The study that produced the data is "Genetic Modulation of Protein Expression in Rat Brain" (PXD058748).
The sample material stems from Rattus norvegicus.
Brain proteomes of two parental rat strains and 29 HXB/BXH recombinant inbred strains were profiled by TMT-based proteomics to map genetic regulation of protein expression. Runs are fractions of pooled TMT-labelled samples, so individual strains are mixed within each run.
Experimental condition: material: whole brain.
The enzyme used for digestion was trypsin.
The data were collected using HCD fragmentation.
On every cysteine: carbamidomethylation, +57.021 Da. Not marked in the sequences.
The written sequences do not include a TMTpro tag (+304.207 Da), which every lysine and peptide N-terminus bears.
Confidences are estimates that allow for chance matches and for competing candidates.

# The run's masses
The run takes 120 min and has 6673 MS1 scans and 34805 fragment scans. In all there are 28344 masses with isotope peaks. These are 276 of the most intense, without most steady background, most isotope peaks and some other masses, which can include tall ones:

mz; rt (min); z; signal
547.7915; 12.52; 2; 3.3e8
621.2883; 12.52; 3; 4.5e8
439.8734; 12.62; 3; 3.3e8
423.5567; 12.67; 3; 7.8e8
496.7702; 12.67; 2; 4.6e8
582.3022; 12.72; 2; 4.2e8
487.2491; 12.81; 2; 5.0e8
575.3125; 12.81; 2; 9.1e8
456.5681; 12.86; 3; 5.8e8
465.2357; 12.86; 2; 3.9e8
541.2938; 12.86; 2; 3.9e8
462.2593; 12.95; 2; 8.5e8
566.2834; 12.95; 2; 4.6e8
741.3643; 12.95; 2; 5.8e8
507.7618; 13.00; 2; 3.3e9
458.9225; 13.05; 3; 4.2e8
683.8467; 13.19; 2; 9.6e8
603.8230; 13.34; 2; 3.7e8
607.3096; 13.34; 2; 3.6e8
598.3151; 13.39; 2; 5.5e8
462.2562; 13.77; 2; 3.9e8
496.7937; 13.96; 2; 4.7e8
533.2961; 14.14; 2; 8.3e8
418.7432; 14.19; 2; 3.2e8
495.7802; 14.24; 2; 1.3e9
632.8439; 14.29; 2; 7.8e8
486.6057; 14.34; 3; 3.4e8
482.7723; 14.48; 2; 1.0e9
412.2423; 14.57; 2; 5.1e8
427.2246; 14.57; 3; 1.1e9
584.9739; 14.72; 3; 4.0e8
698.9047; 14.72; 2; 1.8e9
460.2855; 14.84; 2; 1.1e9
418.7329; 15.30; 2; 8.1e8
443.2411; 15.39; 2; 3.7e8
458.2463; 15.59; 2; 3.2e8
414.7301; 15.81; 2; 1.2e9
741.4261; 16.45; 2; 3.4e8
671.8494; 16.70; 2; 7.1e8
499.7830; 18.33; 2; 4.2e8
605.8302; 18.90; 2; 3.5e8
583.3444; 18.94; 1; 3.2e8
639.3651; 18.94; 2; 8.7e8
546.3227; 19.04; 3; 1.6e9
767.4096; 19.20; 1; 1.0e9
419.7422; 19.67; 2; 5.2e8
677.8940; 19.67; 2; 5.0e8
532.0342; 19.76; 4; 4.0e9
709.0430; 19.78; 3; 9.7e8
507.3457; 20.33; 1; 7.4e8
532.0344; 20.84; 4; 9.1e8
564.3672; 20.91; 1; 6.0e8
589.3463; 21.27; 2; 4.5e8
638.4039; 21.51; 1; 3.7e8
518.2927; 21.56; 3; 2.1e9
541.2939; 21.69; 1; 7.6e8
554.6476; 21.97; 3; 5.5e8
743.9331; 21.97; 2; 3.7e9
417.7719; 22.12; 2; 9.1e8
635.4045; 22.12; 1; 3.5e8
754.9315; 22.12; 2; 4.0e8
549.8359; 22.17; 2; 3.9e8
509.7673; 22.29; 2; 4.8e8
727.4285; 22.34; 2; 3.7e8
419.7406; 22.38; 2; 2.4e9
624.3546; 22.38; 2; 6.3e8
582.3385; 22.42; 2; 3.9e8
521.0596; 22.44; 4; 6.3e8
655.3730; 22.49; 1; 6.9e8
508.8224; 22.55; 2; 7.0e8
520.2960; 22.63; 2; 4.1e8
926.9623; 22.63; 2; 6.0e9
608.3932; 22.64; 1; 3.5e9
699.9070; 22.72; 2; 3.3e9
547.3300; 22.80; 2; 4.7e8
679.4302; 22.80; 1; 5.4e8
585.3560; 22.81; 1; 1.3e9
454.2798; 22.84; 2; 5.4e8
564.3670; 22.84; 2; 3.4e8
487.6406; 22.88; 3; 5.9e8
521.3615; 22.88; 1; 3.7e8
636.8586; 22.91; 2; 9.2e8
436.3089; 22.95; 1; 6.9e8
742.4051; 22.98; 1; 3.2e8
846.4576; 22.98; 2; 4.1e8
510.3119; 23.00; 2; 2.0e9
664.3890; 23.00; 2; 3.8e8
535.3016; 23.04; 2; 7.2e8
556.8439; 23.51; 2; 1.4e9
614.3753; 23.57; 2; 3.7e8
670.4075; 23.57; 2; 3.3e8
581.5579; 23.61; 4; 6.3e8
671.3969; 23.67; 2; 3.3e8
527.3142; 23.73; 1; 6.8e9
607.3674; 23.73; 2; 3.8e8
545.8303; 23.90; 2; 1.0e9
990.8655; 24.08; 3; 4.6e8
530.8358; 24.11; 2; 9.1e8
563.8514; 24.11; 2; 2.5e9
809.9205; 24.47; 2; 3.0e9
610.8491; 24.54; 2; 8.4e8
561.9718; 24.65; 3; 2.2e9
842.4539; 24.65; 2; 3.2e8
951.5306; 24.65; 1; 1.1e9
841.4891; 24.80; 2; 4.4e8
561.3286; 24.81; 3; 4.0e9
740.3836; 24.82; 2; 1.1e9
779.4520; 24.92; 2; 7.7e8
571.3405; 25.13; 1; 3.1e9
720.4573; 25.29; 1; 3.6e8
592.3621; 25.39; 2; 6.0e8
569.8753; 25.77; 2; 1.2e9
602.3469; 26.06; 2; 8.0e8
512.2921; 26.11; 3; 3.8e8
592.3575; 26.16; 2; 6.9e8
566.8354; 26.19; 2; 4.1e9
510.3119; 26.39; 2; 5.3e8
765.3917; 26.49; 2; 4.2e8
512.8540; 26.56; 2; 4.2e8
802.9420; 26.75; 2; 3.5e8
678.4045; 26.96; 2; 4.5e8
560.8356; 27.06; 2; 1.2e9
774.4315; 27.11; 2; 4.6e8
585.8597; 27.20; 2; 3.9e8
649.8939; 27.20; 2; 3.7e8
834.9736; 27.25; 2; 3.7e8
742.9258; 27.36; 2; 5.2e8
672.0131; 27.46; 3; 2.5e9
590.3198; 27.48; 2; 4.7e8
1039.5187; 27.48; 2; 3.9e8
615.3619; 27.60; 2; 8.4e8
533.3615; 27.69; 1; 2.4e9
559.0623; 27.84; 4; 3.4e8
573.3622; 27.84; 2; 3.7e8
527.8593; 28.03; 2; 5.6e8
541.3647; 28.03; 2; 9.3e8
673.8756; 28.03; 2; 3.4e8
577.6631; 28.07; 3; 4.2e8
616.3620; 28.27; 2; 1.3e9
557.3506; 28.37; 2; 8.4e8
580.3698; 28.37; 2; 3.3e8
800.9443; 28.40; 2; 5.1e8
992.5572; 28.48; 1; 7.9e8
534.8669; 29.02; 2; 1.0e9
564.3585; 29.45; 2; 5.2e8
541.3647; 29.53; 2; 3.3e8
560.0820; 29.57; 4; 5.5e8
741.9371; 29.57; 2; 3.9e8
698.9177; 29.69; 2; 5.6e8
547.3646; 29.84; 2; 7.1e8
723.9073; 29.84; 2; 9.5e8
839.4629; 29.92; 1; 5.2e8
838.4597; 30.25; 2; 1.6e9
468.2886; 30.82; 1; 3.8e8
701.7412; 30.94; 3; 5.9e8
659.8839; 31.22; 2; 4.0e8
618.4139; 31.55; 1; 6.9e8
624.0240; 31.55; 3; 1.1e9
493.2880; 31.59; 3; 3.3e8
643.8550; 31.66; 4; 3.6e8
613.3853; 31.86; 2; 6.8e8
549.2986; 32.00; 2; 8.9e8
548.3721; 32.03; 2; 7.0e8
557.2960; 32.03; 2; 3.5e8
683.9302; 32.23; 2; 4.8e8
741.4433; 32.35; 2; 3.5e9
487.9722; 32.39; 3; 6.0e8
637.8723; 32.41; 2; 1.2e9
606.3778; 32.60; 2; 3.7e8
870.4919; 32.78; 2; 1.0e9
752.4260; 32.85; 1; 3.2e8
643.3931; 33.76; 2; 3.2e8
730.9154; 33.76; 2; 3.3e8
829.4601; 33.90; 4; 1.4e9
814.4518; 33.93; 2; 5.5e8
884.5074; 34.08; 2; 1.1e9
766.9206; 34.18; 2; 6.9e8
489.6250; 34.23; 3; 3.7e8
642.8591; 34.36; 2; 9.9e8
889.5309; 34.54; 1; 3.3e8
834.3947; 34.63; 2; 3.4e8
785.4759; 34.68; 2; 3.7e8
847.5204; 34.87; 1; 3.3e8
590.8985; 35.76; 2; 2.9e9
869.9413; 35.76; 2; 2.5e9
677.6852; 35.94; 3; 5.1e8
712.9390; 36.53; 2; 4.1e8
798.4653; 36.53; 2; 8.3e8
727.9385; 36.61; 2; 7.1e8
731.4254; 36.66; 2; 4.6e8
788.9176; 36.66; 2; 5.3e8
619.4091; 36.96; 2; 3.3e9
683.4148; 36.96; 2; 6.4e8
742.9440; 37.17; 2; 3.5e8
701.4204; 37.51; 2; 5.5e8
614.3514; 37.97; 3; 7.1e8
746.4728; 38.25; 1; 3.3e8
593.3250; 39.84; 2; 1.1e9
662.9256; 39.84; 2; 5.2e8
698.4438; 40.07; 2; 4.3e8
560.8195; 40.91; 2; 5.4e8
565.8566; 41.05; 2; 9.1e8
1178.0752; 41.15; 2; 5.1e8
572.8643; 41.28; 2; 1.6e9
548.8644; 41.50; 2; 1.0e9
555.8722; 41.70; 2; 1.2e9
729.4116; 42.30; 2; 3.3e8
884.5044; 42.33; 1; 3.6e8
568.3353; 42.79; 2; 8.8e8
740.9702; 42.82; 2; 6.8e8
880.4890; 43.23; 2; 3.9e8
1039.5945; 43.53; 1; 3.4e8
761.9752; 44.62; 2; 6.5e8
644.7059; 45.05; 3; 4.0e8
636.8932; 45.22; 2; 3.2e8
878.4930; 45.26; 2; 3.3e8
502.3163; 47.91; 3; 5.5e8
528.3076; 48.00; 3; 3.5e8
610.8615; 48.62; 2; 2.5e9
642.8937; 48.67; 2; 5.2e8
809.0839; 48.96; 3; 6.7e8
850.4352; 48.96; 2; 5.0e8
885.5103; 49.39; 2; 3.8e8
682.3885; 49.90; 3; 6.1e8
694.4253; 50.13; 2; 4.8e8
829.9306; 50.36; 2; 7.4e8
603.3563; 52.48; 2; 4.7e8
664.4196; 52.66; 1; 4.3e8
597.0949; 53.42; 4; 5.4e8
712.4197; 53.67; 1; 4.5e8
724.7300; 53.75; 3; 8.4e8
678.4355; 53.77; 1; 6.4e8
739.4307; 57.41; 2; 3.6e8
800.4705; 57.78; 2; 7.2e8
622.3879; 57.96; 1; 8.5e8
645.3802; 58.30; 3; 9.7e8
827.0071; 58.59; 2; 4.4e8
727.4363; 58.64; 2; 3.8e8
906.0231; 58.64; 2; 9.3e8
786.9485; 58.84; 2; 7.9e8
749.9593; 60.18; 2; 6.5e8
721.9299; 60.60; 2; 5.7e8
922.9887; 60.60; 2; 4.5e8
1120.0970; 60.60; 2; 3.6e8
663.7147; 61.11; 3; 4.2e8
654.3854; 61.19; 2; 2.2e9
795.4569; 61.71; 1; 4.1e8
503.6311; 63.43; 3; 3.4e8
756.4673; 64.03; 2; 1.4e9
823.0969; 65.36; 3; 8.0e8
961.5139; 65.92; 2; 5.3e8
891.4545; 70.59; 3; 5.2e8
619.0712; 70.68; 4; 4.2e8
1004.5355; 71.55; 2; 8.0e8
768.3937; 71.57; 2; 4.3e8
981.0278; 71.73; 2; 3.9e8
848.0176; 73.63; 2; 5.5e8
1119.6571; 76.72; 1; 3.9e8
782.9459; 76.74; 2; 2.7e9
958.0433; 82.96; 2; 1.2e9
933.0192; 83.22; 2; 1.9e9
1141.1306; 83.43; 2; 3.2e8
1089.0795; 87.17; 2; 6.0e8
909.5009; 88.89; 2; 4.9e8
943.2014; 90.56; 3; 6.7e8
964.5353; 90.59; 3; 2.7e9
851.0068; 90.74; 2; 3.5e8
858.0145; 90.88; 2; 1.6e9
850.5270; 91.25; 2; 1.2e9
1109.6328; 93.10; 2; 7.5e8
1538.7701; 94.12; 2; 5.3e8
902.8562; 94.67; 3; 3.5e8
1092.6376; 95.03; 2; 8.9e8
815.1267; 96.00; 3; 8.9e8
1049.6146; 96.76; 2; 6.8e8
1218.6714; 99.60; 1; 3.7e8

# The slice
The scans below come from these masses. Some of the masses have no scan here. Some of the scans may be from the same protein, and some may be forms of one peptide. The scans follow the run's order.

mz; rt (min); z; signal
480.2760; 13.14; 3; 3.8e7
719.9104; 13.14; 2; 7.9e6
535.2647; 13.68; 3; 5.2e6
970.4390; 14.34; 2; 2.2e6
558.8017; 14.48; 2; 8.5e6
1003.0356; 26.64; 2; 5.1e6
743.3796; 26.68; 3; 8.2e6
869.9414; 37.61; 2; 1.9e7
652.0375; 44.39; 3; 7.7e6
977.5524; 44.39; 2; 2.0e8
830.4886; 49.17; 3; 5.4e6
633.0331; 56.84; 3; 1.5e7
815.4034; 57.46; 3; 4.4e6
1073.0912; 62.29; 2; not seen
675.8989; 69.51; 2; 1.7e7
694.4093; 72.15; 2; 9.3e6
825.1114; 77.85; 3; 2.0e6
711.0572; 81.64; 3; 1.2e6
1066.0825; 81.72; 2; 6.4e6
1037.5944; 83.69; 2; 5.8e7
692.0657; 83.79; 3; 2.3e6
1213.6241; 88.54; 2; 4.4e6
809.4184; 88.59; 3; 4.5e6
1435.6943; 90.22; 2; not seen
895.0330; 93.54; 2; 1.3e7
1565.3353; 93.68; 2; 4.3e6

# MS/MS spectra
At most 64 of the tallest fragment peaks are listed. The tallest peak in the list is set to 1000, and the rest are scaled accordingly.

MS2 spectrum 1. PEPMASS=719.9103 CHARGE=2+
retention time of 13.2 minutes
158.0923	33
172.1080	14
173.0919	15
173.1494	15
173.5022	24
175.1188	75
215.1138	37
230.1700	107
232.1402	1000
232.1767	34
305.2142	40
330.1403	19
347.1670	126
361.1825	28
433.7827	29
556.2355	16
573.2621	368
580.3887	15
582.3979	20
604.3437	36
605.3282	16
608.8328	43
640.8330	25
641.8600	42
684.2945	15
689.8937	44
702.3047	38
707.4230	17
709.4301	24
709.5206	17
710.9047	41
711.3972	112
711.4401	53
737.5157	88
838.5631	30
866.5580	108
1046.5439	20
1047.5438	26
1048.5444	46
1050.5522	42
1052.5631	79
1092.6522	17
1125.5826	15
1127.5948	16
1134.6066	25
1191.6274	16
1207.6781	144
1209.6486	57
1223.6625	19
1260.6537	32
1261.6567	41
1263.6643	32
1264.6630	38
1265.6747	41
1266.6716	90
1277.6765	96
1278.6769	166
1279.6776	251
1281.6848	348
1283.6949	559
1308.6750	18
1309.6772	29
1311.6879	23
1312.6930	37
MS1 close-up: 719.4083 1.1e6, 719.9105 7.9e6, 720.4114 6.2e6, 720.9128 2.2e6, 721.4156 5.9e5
Marked peaks: y1 175.1188, y2 232.1402, y3 347.1670, y5 573.2621, y6 702.3047, b1 737.5157, b2 866.5580, b4 1092.6522, b5 1207.6781, b5++ 604.3437, y1-NH3 158.0923, y2-NH3 215.1138, y3-NH3 330.1403, y5-NH3 556.2355, y6-H2O 684.2945, a1 709.5206, a2 838.5631, p-H2O++ 710.9047, p-NH3++ 711.3972, cleaved tag 305.2142
Candidates:
* KEPEDGR, probability 0.95

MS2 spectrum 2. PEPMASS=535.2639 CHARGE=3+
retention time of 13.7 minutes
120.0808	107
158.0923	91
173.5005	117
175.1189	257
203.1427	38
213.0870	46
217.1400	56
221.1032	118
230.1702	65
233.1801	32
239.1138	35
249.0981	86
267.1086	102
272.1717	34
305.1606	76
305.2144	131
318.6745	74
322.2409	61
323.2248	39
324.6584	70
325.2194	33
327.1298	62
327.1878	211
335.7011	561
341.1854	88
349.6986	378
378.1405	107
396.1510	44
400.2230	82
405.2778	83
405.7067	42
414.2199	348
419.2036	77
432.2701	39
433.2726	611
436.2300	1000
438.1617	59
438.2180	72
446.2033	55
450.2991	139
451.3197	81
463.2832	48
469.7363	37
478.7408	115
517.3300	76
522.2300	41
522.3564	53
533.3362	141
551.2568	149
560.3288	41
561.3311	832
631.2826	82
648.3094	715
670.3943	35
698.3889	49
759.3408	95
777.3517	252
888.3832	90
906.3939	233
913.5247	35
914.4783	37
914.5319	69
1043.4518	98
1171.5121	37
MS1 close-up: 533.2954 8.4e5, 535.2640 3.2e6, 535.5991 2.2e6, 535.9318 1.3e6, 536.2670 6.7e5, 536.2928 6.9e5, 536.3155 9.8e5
Marked peaks: y1 175.1189, y4 436.2300, y5 551.2568, y6 648.3094, y6++ 324.6584, y7 777.3517, y8 906.3939, y9 1043.4518, y9++ 522.2300, y10 1171.5121, b1 433.2726, b2 561.3311, b3 698.3889, b3++ 349.6986, b4++ 414.2199, b5++ 478.7408, y1-NH3 158.0923, y2-NH3 305.1606, y4-NH3 419.2036, y6-NH3 631.2826, y7-H2O 759.3408, y8-H2O 888.3832, b3-NH3++ 341.1854, b4-NH3++ 405.7067, b5-H2O++ 469.7363, a1 405.2778, a2 533.3362, a3 670.3943, int. PD 213.0870, int. HE-CO 239.1138, int. HE-H2O 249.0981, int. HE 267.1086, int. PDGG 327.1298, int. HEE-H2O 378.1405, int. HEE 396.1510, immonium F 120.0808, cleaved tag 305.2144
Candidates:
* QQHEEPDGGFR, probability 0.99

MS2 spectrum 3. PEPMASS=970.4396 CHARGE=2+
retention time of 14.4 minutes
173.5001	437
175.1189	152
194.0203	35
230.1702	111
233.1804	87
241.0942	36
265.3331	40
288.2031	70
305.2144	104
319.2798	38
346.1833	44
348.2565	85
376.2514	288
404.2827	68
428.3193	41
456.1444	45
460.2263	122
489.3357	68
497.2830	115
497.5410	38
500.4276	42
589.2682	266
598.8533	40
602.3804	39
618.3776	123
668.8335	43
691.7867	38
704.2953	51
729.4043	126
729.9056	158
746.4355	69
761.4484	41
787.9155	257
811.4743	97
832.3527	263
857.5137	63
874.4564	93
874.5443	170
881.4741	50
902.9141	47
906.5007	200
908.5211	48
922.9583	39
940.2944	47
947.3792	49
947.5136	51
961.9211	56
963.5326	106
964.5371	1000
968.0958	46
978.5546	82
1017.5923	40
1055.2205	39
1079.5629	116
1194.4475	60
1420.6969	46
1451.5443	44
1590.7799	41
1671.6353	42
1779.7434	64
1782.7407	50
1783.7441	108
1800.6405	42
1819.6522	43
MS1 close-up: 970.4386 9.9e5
Marked peaks: y1 175.1189, y3 346.1833, y4 460.2263, y5 589.2682, y6 704.2953, y7 832.3527, y8 947.3792, y10 1194.4475, y12 1451.5443, b1 376.2514, b2 489.3357, b3 618.3776, b4 746.4355, b4-NH3 729.4043, a1 348.2565, p-NH3++ 961.9211, cleaved tag 305.2144
Candidates:
* AIEQSCDQDENGNR, probability 0.99

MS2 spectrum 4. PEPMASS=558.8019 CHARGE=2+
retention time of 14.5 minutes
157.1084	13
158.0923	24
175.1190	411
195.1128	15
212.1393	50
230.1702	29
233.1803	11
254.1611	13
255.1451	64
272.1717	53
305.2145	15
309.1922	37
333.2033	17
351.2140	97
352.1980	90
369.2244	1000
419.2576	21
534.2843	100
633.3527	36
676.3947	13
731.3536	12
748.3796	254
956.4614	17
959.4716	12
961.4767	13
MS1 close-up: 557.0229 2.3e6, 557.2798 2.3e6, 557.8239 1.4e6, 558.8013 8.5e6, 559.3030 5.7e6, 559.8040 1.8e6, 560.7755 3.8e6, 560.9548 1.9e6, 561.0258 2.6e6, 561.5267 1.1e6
Marked peaks: y1 175.1190, y2 272.1717, y3 369.2244, b1 419.2576, b2 534.2843, b3 633.3527, b4 748.3796, y1-H2O 157.1084, y1-NH3 158.0923, y2-H2O 254.1611, y2-NH3 255.1451, y3-H2O 351.2140, y3-NH3 352.1980, b4-NH3 731.3536, int. PP 195.1128, cleaved tag 305.2145
Candidates:
* NDVDPPR, probability 0.99

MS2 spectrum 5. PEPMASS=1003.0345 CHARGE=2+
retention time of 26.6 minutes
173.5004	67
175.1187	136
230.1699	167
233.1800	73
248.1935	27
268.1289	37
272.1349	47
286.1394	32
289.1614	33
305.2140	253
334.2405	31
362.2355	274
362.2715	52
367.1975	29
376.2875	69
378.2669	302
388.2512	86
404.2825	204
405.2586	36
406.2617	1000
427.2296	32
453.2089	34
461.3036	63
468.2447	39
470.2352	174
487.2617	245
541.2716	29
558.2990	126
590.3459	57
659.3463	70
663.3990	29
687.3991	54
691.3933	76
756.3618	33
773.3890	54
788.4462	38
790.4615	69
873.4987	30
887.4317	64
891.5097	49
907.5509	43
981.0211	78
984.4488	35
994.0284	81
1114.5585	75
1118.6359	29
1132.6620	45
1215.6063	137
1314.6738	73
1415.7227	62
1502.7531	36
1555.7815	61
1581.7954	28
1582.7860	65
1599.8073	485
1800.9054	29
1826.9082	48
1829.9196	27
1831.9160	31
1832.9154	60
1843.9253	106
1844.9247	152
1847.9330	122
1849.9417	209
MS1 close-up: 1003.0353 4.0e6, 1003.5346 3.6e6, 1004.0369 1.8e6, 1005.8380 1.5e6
Marked peaks: y1 175.1187, y2 289.1614, y4 487.2617, y5 558.2990, y6 659.3463, y7 773.3890, y8 887.4317, y10 1114.5585, y11 1215.6063, y12 1314.6738, y13 1415.7227, y14 1502.7531, y15 1599.8073, b1 406.2617, b3 590.3459, b4 691.3933, b5 790.4615, b6 891.5097, b8 1118.6359, y2-NH3 272.1349, y4-NH3 470.2352, y5-NH3 541.2716, y7-NH3 756.3618, y9-NH3 984.4488, y15-H2O 1581.7954, y15-NH3 1582.7860, b6-H2O 873.4987, a1 378.2669, a4 663.3990, p-H2O++ 994.0284, int. PST-H2O 268.1289, int. PST 286.1394, cleaved tag 305.2140
Candidates:
* TPSTVTLNNNTAPTNR, probability 0.99

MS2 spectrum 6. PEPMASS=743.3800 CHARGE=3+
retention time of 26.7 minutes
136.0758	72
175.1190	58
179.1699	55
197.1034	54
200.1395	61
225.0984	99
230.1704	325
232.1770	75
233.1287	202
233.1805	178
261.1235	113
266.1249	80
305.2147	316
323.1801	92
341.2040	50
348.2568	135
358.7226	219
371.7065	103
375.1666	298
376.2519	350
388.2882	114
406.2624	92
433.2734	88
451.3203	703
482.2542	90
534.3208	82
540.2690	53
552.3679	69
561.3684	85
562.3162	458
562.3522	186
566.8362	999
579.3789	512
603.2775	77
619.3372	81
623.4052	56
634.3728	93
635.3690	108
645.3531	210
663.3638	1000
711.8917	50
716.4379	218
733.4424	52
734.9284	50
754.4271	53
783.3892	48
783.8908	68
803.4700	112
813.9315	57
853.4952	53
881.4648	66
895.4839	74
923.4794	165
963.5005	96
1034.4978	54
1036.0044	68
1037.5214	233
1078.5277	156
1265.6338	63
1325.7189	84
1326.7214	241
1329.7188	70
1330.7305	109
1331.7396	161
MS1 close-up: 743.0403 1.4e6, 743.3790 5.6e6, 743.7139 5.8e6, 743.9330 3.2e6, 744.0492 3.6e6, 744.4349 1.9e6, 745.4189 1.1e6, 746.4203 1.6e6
Marked peaks: y1 451.3203, y2 579.3789, y3 716.4379, y3++ 358.7226, y4 803.4700, y5 963.5005, y5++ 482.2542, y6 1078.5277, y10++ 783.3892, b1 376.2519, b2 433.2734, b3 562.3162, b4 663.3638, b6 923.4794, b7 1037.5214, b9 1265.6338, y2-H2O 561.3684, y2-NH3 562.3522, b4-H2O 645.3531, a1 348.2568, a3 534.3208, a4 635.3690, a6 895.4839, int. SH-CO 197.1034, int. SH 225.0984, int. PY-CO 233.1287, int. PY 261.1235, int. HQ 266.1249, int. PYN 375.1666, int. PYNID 603.2775, immonium Y 136.0758, cleaved tag 305.2147, y10++ isotope 783.8908
Candidates:
* AGETPYNIDCSHQK, probability 0.99

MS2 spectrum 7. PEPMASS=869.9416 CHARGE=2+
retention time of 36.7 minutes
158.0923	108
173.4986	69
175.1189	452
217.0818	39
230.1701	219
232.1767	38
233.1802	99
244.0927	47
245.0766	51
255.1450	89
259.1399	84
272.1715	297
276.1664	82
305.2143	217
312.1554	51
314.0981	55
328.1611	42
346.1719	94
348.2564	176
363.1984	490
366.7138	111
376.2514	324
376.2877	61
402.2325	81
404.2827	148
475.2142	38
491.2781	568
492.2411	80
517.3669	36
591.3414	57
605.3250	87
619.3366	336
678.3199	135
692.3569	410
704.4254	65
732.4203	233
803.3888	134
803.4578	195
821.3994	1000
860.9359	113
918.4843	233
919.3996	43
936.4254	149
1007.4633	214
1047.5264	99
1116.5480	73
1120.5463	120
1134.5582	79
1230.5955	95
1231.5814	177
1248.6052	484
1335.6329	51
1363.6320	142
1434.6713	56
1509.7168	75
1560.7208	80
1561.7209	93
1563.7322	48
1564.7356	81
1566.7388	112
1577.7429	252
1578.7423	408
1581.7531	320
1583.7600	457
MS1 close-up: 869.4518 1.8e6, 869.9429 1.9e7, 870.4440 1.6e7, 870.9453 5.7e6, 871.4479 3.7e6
Marked peaks: y1 175.1189, y2 276.1664, y3 363.1984, y4 492.2411, y5 605.3250, y6 692.3569, y7 821.3994, y8 936.4254, y9 1007.4633, y10 1120.5463, y11 1248.6052, y12 1363.6320, b1 376.2514, b2 491.2781, b3 619.3366, b4 732.4203, b5 803.4578, b6 918.4843, b7 1047.5264, b8 1134.5582, y1-NH3 158.0923, y2-NH3 259.1399, y3-NH3 346.1719, y4-NH3 475.2142, y7-H2O 803.3888, y8-NH3 919.3996, y11-NH3 1231.5814, b8-H2O 1116.5480, a1 348.2564, a3 591.3414, a4 704.4254, p-H2O++ 860.9359, int. ES 217.0818, int. DQ 244.0927, int. DE 245.0766, cleaved tag 305.2143
Candidates:
* ADQLADESLESTR, probability 0.99

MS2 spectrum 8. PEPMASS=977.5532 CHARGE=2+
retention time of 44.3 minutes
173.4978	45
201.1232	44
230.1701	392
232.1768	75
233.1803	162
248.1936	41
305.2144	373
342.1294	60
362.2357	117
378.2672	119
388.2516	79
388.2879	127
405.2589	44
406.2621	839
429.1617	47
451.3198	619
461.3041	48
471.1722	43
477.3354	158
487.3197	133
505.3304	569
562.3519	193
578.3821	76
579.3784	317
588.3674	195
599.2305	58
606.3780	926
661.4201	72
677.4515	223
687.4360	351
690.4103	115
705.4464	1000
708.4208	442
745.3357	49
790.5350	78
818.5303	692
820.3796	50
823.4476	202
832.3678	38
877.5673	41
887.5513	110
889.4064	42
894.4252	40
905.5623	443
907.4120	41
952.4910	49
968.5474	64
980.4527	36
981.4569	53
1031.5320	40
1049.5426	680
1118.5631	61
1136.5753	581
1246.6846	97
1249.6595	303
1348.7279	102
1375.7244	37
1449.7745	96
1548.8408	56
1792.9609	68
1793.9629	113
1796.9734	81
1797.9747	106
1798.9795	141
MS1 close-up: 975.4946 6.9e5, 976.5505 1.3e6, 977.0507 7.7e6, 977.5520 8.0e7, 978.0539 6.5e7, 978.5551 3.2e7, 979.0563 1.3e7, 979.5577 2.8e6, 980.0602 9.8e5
Marked peaks: y1 451.3198, y2 579.3784, y3 708.4208, y4 823.4476, y5 952.4910, y6 1049.5426, y7 1136.5753, y8 1249.6595, y9 1348.7279, y10 1449.7745, y11 1548.8408, b1 406.2621, b2 505.3304, b3 606.3780, b4 705.4464, b5 818.5303, b6 905.5623, b9 1246.6846, b10 1375.7244, y2-NH3 562.3519, y3-H2O 690.4103, y6-H2O 1031.5320, y7-H2O 1118.5631, b2-H2O 487.3197, b3-H2O 588.3674, b4-H2O 687.4360, b6-H2O 887.5513, a1 378.2672, a2 477.3354, a3 578.3821, a4 677.4515, a5 790.5350, a6 877.5673, p-H2O++ 968.5474, int. VT 201.1232, int. PED 342.1294, int. SPED 429.1617, int. PEDE 471.1722, int. PEDEQ 599.2305, cleaved tag 305.2144
Candidates:
* TVTVISPEDEQK, probability 0.99

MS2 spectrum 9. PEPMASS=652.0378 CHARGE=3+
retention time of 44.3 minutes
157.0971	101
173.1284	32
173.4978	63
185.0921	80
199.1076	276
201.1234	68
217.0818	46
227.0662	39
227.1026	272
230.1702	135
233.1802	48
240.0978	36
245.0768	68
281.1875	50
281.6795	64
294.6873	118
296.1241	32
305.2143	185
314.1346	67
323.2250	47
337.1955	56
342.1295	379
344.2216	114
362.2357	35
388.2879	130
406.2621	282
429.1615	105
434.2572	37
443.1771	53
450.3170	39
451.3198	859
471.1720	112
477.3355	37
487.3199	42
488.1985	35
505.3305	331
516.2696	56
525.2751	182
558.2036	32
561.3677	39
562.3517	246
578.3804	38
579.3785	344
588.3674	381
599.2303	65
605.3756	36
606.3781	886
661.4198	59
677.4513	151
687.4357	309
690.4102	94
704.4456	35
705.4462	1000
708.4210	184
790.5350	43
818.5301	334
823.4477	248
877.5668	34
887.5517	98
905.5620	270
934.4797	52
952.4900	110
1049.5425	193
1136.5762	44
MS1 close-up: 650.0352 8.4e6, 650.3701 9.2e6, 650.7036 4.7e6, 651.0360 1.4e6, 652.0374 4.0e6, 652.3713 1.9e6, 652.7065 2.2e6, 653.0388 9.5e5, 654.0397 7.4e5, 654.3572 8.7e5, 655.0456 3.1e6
The same neutral mass as scan 8, at another charge and at about the same time. Recurring here: that scan's b6, y1, y2, y3, y4, y5, y6 and y7.
Marked peaks: y1 451.3198, y2 579.3785, y3 708.4210, y4 823.4477, y5 952.4900, y6 1049.5425, y6++ 525.2751, y7 1136.5762, b1 406.2621, b2 505.3305, b3 606.3781, b4 705.4462, b5 818.5301, b6 905.5620, y2-H2O 561.3677, y2-NH3 562.3517, y2-NH3++ 281.6795, y3-H2O 690.4102, y5-H2O 934.4797, y6-H2O++ 516.2696, b2-H2O 487.3199, b3-H2O 588.3674, b4-H2O 687.4357, b6-H2O 887.5517, a2 477.3355, a3 578.3804, a4 677.4513, a5 790.5350, a6 877.5668, int. SP-CO 157.0971, int. VT-CO 173.1284, int. SP 185.0921, int. PE-CO 199.1076, int. VT 201.1234, int. ED-CO 217.0818, int. ED-H2O 227.0662, int. PE 227.1026, int. ED 245.0768, int. SPE-H2O 296.1241, int. SPE 314.1346, int. PED 342.1295, int. SPED 429.1615, int. PEDE 471.1720, int. PEDEQ 599.2303, cleaved tag 305.2143
Candidates:
* TVTVISPEDEQK, probability 0.99

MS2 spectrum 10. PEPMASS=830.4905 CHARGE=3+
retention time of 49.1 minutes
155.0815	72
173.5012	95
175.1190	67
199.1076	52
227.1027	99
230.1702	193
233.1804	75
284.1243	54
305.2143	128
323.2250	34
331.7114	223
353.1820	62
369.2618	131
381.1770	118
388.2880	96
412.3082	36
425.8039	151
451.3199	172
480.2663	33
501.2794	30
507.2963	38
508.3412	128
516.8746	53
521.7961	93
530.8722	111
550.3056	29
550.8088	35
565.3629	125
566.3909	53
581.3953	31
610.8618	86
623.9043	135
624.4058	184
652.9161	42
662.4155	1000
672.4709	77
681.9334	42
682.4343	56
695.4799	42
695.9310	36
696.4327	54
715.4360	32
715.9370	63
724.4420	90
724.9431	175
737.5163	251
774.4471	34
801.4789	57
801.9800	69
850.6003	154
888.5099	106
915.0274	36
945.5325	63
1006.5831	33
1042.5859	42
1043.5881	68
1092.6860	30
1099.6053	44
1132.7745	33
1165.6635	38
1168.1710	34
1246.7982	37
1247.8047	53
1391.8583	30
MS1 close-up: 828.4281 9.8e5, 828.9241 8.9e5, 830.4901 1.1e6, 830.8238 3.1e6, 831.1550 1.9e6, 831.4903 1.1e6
Marked peaks: y1 451.3199, y2 508.3412, y3 565.3629, y4 662.4155, y4++ 331.7114, y6 888.5099, y7 945.5325, y8 1042.5859, y8++ 521.7961, y9 1099.6053, y9++ 550.3056, b1 737.5163, b1++ 369.2618, b2 850.6003, b2++ 425.8039, b4++ 530.8722, b5++ 566.3909, b6 1246.7982, b6++ 623.9043, b8++ 695.9310, b9++ 724.4420, b11++ 801.4789, b9-H2O++ 715.4360, int. GP 155.0815, int. PE-CO 199.1076, int. PE 227.1027, int. GPE 284.1243, int. PGPE 381.1770, cleaved tag 305.2143, y9++ isotope 550.8088, b6++ isotope 624.4058, b8++ isotope 696.4327, b11++ isotope 801.9800, b6 isotope 1247.8047
Candidates:
* KLPLADGSGPGPEPGGK, probability 0.99

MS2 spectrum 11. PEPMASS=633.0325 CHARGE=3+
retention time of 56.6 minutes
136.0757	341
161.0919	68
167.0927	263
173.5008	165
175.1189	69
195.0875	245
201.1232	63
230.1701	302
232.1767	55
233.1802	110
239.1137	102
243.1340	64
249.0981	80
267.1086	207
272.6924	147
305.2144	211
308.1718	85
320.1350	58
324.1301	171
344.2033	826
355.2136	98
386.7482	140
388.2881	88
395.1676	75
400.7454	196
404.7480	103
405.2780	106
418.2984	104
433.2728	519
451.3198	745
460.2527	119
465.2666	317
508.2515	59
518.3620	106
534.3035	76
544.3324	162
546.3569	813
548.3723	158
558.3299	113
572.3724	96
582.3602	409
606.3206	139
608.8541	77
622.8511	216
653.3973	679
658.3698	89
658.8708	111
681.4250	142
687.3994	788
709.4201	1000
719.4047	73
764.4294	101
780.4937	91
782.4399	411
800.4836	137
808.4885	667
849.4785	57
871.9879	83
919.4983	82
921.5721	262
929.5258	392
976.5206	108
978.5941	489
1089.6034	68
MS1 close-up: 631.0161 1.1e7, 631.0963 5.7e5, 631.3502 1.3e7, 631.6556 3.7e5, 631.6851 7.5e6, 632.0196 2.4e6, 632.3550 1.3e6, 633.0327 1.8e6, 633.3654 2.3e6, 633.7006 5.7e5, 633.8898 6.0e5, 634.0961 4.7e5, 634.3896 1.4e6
Marked peaks: y1 451.3198, y2 582.3602, y3 653.3973, y4 782.4399, y5 919.4983, y5++ 460.2527, y6 976.5206, y7 1089.6034, b1 433.2728, b2 546.3569, b3 709.4201, b4 808.4885, b5 921.5721, b6 978.5941, b7++ 558.3299, b8++ 622.8511, b9++ 658.3698, y4-H2O 764.4294, a1 405.2780, a2 518.3620, a3 681.4250, a4 780.4937, int. GH-CO 167.0927, int. GH 195.0875, int. HE-CO 239.1137, int. HE-H2O 249.0981, int. HE 267.1086, int. LGH 308.1718, int. GHE 324.1301, int. GHEA 395.1676, immonium Y 136.0757, cleaved tag 305.2144, b9++ isotope 658.8708
Candidates:
* QLYVLGHEAMK, probability 0.99

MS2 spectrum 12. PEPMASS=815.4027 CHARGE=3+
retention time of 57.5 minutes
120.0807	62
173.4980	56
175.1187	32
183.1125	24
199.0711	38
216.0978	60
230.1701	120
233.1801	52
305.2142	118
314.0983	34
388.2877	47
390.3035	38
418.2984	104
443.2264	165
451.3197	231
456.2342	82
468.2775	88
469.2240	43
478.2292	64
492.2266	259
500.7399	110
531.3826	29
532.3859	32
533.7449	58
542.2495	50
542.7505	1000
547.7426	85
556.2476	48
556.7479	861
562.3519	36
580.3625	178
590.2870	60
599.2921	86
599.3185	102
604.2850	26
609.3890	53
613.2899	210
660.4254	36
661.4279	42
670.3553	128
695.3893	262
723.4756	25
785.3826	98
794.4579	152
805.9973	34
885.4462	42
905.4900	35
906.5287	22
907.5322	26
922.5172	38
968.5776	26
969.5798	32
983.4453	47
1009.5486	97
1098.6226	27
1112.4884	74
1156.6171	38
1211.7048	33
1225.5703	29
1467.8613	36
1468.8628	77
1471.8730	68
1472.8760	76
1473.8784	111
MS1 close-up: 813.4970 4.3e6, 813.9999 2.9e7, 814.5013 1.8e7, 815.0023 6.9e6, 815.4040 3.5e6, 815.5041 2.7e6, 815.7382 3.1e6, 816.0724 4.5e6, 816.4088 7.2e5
Marked peaks: y1 451.3197, y2 580.3625, y3 695.3893, y4 794.4579, y5 922.5172, y6 1009.5486, y7 1156.6171, b1 468.2775, b2 599.3185, b3 670.3553, b4 785.3826, y2-H2O 562.3519, y5-NH3 905.4900, immonium F 120.0807, cleaved tag 305.2142
Candidates:
* YMADM(+15.99)NELFSQVDEK, probability 0.99

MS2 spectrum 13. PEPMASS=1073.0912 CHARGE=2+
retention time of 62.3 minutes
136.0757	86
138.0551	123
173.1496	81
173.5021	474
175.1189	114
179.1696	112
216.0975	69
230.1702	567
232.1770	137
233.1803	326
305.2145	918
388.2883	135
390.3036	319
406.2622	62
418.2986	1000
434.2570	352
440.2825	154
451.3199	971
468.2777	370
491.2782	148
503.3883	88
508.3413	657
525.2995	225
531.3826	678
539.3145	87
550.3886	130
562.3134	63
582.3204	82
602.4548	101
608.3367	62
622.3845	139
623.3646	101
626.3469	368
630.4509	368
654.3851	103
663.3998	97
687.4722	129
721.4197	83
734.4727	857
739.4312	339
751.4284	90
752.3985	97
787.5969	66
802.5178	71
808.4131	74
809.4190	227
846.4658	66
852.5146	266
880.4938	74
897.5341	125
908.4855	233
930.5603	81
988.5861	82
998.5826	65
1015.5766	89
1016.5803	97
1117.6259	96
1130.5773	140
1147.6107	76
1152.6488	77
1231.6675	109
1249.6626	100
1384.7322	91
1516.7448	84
Marked peaks: y1 451.3199, y2 550.3886, y4 734.4727, y5 897.5341, y6 998.5826, b1 418.2986, b2 531.3826, b3 630.4509, b4 687.4722, b6 930.5603, b8 1147.6107, b8-NH3 1130.5773, a1 390.3036, a2 503.3883, a3 602.4548, immonium Y 136.0757, cleaved tag 305.2145
Candidates:
* ILVGNEGCTYPSVK, probability 0.99
Likely interfering peptide: YGTLIYTNYENGK, charge 2, m/z 1072.58; its peaks: y2 508.3413, b2 525.2995, y3 622.3845, b3 626.3469, b4 739.4312, y4 751.4284, b5 852.5146, b6 1015.5766

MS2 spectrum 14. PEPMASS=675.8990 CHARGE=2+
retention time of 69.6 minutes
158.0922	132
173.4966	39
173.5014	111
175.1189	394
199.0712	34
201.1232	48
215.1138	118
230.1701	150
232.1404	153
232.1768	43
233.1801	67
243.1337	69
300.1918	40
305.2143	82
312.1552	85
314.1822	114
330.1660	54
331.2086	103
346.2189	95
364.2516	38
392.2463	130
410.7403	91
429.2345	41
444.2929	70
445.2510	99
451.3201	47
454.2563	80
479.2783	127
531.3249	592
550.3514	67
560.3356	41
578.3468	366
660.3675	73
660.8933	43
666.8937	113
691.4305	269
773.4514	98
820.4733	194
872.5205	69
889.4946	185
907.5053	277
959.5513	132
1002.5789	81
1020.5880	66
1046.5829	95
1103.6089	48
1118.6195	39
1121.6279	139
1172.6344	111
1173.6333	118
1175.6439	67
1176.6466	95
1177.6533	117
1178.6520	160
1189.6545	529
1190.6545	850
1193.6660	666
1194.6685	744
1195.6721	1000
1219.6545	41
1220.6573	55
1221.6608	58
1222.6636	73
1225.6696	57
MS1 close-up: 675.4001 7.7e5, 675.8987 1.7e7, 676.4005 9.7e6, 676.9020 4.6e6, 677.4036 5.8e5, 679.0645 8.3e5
Marked peaks: y1 175.1189, y2 232.1404, y3 331.2086, y4 444.2929, y5 531.3249, y6 660.3675, y7 773.4514, y8 872.5205, y9 959.5513, b1 392.2463, b2 479.2783, b3 578.3468, b4 691.4305, b5 820.4733, b6 907.5053, b7 1020.5880, y1-NH3 158.0922, y2-NH3 215.1138, y3-NH3 314.1822, b3-H2O 560.3356, b6-H2O 889.4946, b7-H2O 1002.5789, a1 364.2516, a3 550.3514, p-H2O++ 666.8937, int. SVL 300.1918, int. LES-H2O 312.1552, int. LES 330.1660, int. SVLE 429.2345, cleaved tag 305.2143
Candidates:
* SSVLESLVGR, probability 0.99

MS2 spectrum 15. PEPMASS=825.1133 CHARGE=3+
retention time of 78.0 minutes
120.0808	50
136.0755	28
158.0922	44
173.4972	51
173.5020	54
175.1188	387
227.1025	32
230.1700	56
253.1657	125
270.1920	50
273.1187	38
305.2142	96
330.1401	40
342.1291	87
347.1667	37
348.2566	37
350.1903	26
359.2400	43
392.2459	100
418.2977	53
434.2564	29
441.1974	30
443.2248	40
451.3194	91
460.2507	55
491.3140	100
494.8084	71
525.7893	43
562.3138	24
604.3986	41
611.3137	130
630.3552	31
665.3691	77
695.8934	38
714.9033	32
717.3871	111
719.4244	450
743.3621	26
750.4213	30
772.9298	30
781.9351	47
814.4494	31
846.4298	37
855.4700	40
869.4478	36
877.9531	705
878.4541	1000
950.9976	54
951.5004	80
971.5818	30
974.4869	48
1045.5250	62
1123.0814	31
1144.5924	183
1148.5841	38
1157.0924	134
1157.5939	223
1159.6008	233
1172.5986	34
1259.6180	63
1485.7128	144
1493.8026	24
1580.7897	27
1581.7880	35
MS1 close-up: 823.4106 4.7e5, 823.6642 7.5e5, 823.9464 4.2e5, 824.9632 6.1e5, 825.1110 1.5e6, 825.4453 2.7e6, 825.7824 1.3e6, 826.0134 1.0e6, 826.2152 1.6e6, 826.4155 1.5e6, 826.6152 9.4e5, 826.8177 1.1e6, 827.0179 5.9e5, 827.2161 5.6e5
Marked peaks: y1 175.1188, y3 347.1667, y4 460.2507, y6 630.3552, y7 717.3871, y8 846.4298, y9 974.4869, y10 1045.5250, y11 1144.5924, y12 1259.6180, y14 1485.7128, y14++ 743.3621, y16++ 877.9531, b1 392.2459, b2 491.3140, b3 604.3986, b4 719.4244, b6++ 494.8084, b9++ 665.3691, b10++ 714.9033, b11++ 750.4213, b12++ 814.4494, b15++ 950.9976, y1-NH3 158.0922, y2-NH3 273.1187, y3-NH3 330.1401, y4-NH3 443.2248, y7-H2O++ 350.1903, y16-NH3++ 869.4478, b6-NH3 971.5818, int. PE 227.1025, int. LR 270.1920, int. PED 342.1291, int. PEDV 441.1974, cleaved tag 305.2142, y16++ isotope 878.4541, b15++ isotope 951.5004
Candidates:
* SVIDLRPEDVAQESGILGDR, probability 0.99

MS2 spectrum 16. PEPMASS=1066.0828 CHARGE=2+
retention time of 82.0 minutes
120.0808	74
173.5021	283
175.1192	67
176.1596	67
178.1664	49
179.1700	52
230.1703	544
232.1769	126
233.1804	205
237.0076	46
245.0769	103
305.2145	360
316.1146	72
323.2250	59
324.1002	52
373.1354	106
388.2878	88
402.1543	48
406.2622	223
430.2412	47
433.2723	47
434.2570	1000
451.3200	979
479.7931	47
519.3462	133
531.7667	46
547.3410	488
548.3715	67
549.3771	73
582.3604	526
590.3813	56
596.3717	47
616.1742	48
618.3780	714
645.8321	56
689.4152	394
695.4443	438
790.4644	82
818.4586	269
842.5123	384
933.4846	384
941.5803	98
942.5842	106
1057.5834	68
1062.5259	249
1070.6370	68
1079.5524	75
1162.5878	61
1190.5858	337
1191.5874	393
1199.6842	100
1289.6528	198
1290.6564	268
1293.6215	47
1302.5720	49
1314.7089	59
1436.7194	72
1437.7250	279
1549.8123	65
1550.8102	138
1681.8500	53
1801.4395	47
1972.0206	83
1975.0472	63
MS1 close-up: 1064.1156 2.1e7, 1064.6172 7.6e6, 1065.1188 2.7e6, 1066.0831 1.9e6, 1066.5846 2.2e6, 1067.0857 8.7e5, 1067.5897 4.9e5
Marked peaks: y1 451.3200, y2 582.3604, y3 695.4443, y4 842.5123, y5 941.5803, b1 434.2570, b2 547.3410, b3 618.3780, b4 689.4152, b5 818.4586, b6 933.4846, b7 1062.5259, b8 1190.5858, b9 1289.6528, b10 1436.7194, b11 1549.8123, a1 406.2622, a2 519.3462, a3 590.3813, a5 790.4644, a8 1162.5878, int. ED 245.0769, int. AED 316.1146, int. DEQ 373.1354, immonium F 120.0808, cleaved tag 305.2145, y5 isotope 942.5842, b8 isotope 1191.5874, b9 isotope 1290.6564
Candidates:
* ELAAEDEQVFLMK, probability 0.99

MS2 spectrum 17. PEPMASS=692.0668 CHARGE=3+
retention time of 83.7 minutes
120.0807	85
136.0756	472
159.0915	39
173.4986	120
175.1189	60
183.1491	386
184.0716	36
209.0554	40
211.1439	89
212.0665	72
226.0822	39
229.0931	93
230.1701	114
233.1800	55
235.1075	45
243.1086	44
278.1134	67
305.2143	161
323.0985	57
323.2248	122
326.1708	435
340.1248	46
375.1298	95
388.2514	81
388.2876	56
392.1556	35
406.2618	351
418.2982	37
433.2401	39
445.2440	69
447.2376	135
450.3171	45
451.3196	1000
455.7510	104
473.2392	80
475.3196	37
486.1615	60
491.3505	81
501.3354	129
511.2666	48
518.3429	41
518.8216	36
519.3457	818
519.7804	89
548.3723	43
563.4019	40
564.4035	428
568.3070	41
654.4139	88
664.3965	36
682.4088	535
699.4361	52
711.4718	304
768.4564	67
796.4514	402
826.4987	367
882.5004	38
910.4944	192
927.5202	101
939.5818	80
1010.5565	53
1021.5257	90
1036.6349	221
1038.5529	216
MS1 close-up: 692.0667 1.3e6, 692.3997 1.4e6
Marked peaks: y1 451.3196, y2 564.4035, y3 711.4718, y4 826.4987, y5 939.5818, y6 1036.6349, y6++ 518.8216, b1 406.2618, b2 519.3457, b3 682.4088, b4 796.4514, b5 910.4944, b6 1038.5529, b2-H2O 501.3354, b3-H2O 664.3965, b6-NH3 1021.5257, a2 491.3505, a3 654.4139, a4 768.4564, a5 882.5004, a6 1010.5565, int. PI-CO 183.1491, int. PI 211.1439, int. NN 229.0931, int. NQ 243.1086, int. YN 278.1134, int. PID 326.1708, int. YNN 392.1556, int. PIDF 473.2392, immonium F 120.0807, immonium Y 136.0756, cleaved tag 305.2143
Candidates:
* TLYNNQPIDFLK, probability 0.99

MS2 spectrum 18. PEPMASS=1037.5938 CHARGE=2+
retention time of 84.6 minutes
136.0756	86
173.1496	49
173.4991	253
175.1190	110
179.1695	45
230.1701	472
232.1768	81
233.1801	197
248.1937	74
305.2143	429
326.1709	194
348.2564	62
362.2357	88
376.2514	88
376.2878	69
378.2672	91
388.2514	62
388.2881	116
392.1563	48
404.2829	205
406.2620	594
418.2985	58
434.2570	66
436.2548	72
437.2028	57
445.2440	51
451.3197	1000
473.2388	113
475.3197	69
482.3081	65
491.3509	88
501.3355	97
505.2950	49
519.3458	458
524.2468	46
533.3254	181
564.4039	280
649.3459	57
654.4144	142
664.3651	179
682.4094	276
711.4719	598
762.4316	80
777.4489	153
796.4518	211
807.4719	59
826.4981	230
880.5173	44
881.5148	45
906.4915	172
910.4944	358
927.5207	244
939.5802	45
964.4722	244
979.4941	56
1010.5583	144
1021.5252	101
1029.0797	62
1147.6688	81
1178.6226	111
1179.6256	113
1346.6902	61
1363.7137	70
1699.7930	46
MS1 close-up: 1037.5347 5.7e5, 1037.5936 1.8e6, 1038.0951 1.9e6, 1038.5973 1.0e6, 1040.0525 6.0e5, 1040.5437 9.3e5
Same neutral mass as scan 17, at another charge. The peaks in common include scan 17's b3, b4, b5, y1, y2, y3, y4 and y5.
Marked peaks: y1 451.3197, y2 564.4039, y3 711.4719, y4 826.4981, y5 939.5802, b1 406.2620, b2 519.3458, b3 682.4094, b4 796.4518, b5 910.4944, b9 1363.7137, y7-NH3 1147.6688, b2-H2O 501.3355, b6-NH3 1021.5252, b9-NH3 1346.6902, a1 378.2672, a2 491.3509, a3 654.4144, p-NH3++ 1029.0797, int. PID 326.1709, int. YNN 392.1563, int. PIDF 473.2388, immonium Y 136.0756, cleaved tag 305.2143
Candidates:
* TLYNNQPIDFLK, probability 0.99

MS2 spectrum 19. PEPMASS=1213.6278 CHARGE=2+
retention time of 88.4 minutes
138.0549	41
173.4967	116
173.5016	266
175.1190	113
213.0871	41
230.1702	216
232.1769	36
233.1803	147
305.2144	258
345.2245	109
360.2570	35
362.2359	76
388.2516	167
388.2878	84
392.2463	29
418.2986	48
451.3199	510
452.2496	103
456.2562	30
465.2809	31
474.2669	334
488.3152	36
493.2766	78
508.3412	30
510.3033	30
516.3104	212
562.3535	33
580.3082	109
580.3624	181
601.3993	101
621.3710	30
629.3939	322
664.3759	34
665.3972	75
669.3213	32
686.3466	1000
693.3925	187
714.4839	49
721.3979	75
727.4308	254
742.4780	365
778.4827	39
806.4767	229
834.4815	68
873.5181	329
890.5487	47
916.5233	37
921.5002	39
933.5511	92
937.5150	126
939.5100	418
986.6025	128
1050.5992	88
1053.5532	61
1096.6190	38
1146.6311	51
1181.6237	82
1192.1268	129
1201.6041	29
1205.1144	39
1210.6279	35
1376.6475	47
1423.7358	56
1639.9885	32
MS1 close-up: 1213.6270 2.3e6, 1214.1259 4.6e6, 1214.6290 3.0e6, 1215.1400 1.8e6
Marked peaks: y1 451.3199, y2 580.3624, y3 727.4308, y5 939.5100, y6 1053.5532, y8 1376.6475, b1 452.2496, b2 580.3082, b3 693.3925, b4 806.4767, b5 937.5150, b6 1050.5992, b7 1210.6279, y2-H2O 562.3535, y5-H2O 921.5002, b2-CH4SO 516.3104, b3-CH4SO 629.3939, b4-CH4SO 742.4780, b5-CH4SO 873.5181, b6-CH4SO 986.6025, b7-CH4SO 1146.6311, b9-CH4SO 1423.7358, a3 665.3972, a4 778.4827, p-CH4SO++ 1181.6237, p-NH3++ 1205.1144, cleaved tag 305.2144
Candidates:
* M(+15.99)QLIMLCYNPDFEK, probability 0.99

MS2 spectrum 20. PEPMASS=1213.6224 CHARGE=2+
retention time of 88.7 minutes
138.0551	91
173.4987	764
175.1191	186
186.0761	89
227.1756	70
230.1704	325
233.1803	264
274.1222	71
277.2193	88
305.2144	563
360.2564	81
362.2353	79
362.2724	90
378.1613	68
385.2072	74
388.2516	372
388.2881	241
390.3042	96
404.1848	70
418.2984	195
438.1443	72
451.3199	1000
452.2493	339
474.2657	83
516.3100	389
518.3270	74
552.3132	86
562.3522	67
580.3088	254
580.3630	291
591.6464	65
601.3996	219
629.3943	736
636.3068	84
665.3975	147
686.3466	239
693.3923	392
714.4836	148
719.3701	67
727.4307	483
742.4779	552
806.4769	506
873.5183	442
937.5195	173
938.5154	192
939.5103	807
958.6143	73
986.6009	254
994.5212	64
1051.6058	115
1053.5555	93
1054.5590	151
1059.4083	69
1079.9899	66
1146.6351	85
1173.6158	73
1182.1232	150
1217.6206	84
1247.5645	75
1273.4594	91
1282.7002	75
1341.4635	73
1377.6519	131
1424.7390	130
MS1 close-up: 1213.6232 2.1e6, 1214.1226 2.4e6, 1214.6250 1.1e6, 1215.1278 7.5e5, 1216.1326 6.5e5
The same precursor as scan 19 and at about the same time. The peaks in common include that scan's b3, b4, b5, y1, y2, y3, y5 and y6.
Marked peaks: y1 451.3199, y2 580.3630, y3 727.4307, y5 939.5103, y6 1053.5555, b1 452.2493, b2 580.3088, b3 693.3923, b4 806.4769, b5 937.5195, y2-H2O 562.3522, b2-CH4SO 516.3100, b3-CH4SO 629.3943, b4-CH4SO 742.4779, b5-CH4SO 873.5183, b6-CH4SO 986.6009, b7-CH4SO 1146.6351, a2 552.3132, a3 665.3975, int. CYN 438.1443, cleaved tag 305.2144, b5 isotope 938.5154
Candidates:
* M(+15.99)QLIMLCYNPDFEK, probability 0.99

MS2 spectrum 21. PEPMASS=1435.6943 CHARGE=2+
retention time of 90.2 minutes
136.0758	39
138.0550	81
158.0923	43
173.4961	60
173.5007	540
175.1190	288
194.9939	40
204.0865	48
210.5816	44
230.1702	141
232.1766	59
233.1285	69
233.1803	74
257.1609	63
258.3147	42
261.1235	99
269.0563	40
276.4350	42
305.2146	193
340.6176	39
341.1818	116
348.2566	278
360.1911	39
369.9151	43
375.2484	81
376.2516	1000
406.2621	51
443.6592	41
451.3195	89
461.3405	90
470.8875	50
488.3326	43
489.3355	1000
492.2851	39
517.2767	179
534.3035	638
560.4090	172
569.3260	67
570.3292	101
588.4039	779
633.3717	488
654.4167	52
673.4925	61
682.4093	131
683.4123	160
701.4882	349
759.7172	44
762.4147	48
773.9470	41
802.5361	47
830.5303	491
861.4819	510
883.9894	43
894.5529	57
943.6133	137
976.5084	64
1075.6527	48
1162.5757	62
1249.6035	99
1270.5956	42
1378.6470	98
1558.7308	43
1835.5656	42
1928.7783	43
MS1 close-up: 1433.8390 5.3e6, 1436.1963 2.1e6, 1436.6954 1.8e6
Marked peaks: y1 175.1190, y4 534.3035, y5 633.3717, y6 762.4147, y7 861.4819, y8 976.5084, y10 1162.5757, y11 1249.6035, y12 1378.6470, b1 376.2516, b2 489.3355, b3 588.4039, b4 701.4882, b5 830.5303, b6 943.6133, y1-NH3 158.0923, y2-NH3 257.1609, y4-NH3 517.2767, a1 348.2566, a2 461.3405, a3 560.4090, a4 673.4925, a5 802.5361, int. PY-CO 233.1285, int. PY 261.1235, int. VPY 360.1911, immonium Y 136.0758, cleaved tag 305.2146
Candidates:
* ALVLELCCNDESGEDVEVPYVR, probability 0.99

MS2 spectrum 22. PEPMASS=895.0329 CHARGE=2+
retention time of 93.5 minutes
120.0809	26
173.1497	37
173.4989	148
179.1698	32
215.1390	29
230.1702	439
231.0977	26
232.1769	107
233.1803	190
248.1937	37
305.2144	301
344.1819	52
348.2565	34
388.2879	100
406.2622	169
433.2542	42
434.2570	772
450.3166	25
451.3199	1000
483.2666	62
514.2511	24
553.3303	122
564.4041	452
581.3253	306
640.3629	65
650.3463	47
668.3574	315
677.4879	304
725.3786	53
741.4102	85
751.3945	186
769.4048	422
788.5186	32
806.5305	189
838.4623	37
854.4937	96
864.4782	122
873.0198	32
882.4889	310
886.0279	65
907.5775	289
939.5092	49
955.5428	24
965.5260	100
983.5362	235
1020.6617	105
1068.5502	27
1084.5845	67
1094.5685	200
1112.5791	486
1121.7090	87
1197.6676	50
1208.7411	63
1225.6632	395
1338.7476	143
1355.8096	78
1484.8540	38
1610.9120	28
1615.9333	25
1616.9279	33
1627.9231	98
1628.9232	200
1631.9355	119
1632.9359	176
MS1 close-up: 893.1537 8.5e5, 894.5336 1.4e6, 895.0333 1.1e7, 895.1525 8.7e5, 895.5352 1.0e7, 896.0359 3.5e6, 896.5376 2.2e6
Marked peaks: y1 451.3199, y2 564.4041, y3 677.4879, y4 806.5305, y5 907.5775, y6 1020.6617, y7 1121.7090, y8 1208.7411, y9 1355.8096, b1 434.2570, b2 581.3253, b3 668.3574, b4 769.4048, b5 882.4889, b6 983.5362, b7 1112.5791, b8 1225.6632, b9 1338.7476, y4-H2O 788.5186, b3-H2O 650.3463, b4-H2O 751.3945, b5-H2O 864.4782, b6-H2O 965.5260, b7-H2O 1094.5685, a1 406.2622, a2 553.3303, a3 640.3629, a4 741.4102, a5 854.4937, a6 955.5428, a7 1084.5845, a8 1197.6676, p-H2O++ 886.0279, int. TL 215.1390, int. TE 231.0977, int. LTE 344.1819, immonium F 120.0809, cleaved tag 305.2144
Candidates:
* EFSTLTELLK, probability 0.99

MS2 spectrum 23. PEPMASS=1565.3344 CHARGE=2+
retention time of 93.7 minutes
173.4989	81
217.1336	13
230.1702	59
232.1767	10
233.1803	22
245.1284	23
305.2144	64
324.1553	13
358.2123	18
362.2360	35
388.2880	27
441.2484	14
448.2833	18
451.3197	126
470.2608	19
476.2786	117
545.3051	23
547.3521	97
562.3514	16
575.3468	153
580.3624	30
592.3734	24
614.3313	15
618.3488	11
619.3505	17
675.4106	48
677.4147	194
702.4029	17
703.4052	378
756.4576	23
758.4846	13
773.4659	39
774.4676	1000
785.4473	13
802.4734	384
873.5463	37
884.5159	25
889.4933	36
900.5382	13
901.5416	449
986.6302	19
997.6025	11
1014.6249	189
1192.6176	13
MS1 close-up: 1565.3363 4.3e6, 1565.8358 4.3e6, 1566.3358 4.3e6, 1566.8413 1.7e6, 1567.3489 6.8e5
Marked peaks: y1 451.3197, y2 580.3624, y3 677.4147, y4 774.4676, y5 889.4933, b1 362.2360, b2 476.2786, b3 575.3468, b4 703.4052, b5 802.4734, b6 901.5416, b7 1014.6249, y2-H2O 562.3514, y4-H2O 756.4576, b5-NH3 785.4473, b6-NH3 884.5159, b7-NH3 997.6025, a2 448.2833, a3 547.3521, a4 675.4106, a6 873.5463, a7 986.6302, int. PF-CO 217.1336, int. PF 245.1284, int. PPE 324.1553, int. IPF 358.2123, int. NVQV 441.2484, cleaved tag 305.2144
Candidates:
* GNVQVVIPFLTESYSSSQDPPEK, probability 0.99

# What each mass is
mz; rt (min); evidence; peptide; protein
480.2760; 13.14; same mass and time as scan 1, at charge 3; KEPEDGR; Blmh
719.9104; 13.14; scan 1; KEPEDGR; Blmh
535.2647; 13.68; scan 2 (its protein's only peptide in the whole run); QQHEEPDGGFR; Ppp1r12c (rests on one peptide)
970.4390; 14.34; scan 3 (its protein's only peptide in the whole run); AIEQSCDQDENGNR; Stx2 (rests on one peptide)
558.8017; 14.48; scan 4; NDVDPPR; Brsk1
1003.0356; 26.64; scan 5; TPSTVTLNNNTAPTNR; Kidins220
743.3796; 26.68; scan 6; AGETPYNIDCSHQK; Kidins220
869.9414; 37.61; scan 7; ADQLADESLESTR; Snap25
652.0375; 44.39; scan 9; TVTVISPEDEQK; SBF1/SBF2 domain-containing protein (A6IZL7)
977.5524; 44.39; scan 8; TVTVISPEDEQK; SBF1/SBF2 domain-containing protein (A6IZL7)
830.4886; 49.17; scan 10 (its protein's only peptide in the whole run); KLPLADGSGPGPEPGGK; Cabin1 (rests on one peptide)
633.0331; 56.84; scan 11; QLYVLGHEAMK; Uba1
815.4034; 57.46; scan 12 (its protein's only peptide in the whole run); YMADM(+15.99)NELFSQVDEK; Stub1 (rests on one peptide)
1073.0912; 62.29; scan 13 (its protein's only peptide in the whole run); ILVGNEGCTYPSVK; Vwf (rests on one peptide)
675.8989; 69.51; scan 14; SSVLESLVGR; Dnm1l
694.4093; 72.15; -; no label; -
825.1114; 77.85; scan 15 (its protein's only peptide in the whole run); SVIDLRPEDVAQESGILGDR; Sytl4 (rests on one peptide)
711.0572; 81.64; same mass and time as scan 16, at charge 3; ELAAEDEQVFLMK; Dncli2
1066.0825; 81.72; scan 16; ELAAEDEQVFLMK; Dncli2
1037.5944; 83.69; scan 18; TLYNNQPIDFLK; Blmh
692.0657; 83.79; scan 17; TLYNNQPIDFLK; Blmh
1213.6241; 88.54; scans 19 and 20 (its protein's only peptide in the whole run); M(+15.99)QLIMLCYNPDFEK; Gstm1 (rests on one peptide)
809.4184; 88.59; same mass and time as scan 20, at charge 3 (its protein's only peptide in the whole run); M(+15.99)QLIMLCYNPDFEK; Gstm1 (rests on one peptide)
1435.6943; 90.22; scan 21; ALVLELCCNDESGEDVEVPYVR; Uba1
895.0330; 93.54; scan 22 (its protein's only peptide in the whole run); EFSTLTELLK; Zzef1 (rests on one peptide)
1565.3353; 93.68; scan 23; GNVQVVIPFLTESYSSSQDPPEK; Uba1

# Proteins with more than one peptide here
- Scans 1, 17 and 18: 2 peptides of Bleomycin hydrolase (Blmh, P70645). These scans cover residues 125-131 and 298-309 of its 454 residues.
- Scans 5 and 6: 2 peptides of Kinase D-interacting substrate of 220 kDa (Kidins220, Q9EQG6). These scans cover residues 403-416 and 1671-1686 of its 1762 residues.
- Scans 11, 21 and 23: 3 peptides of Ubiquitin-like modifier-activating enzyme 1 (Uba1, Q5U300). These scans cover residues 58-68, 605-627 and 1033-1054 of its 1058 residues.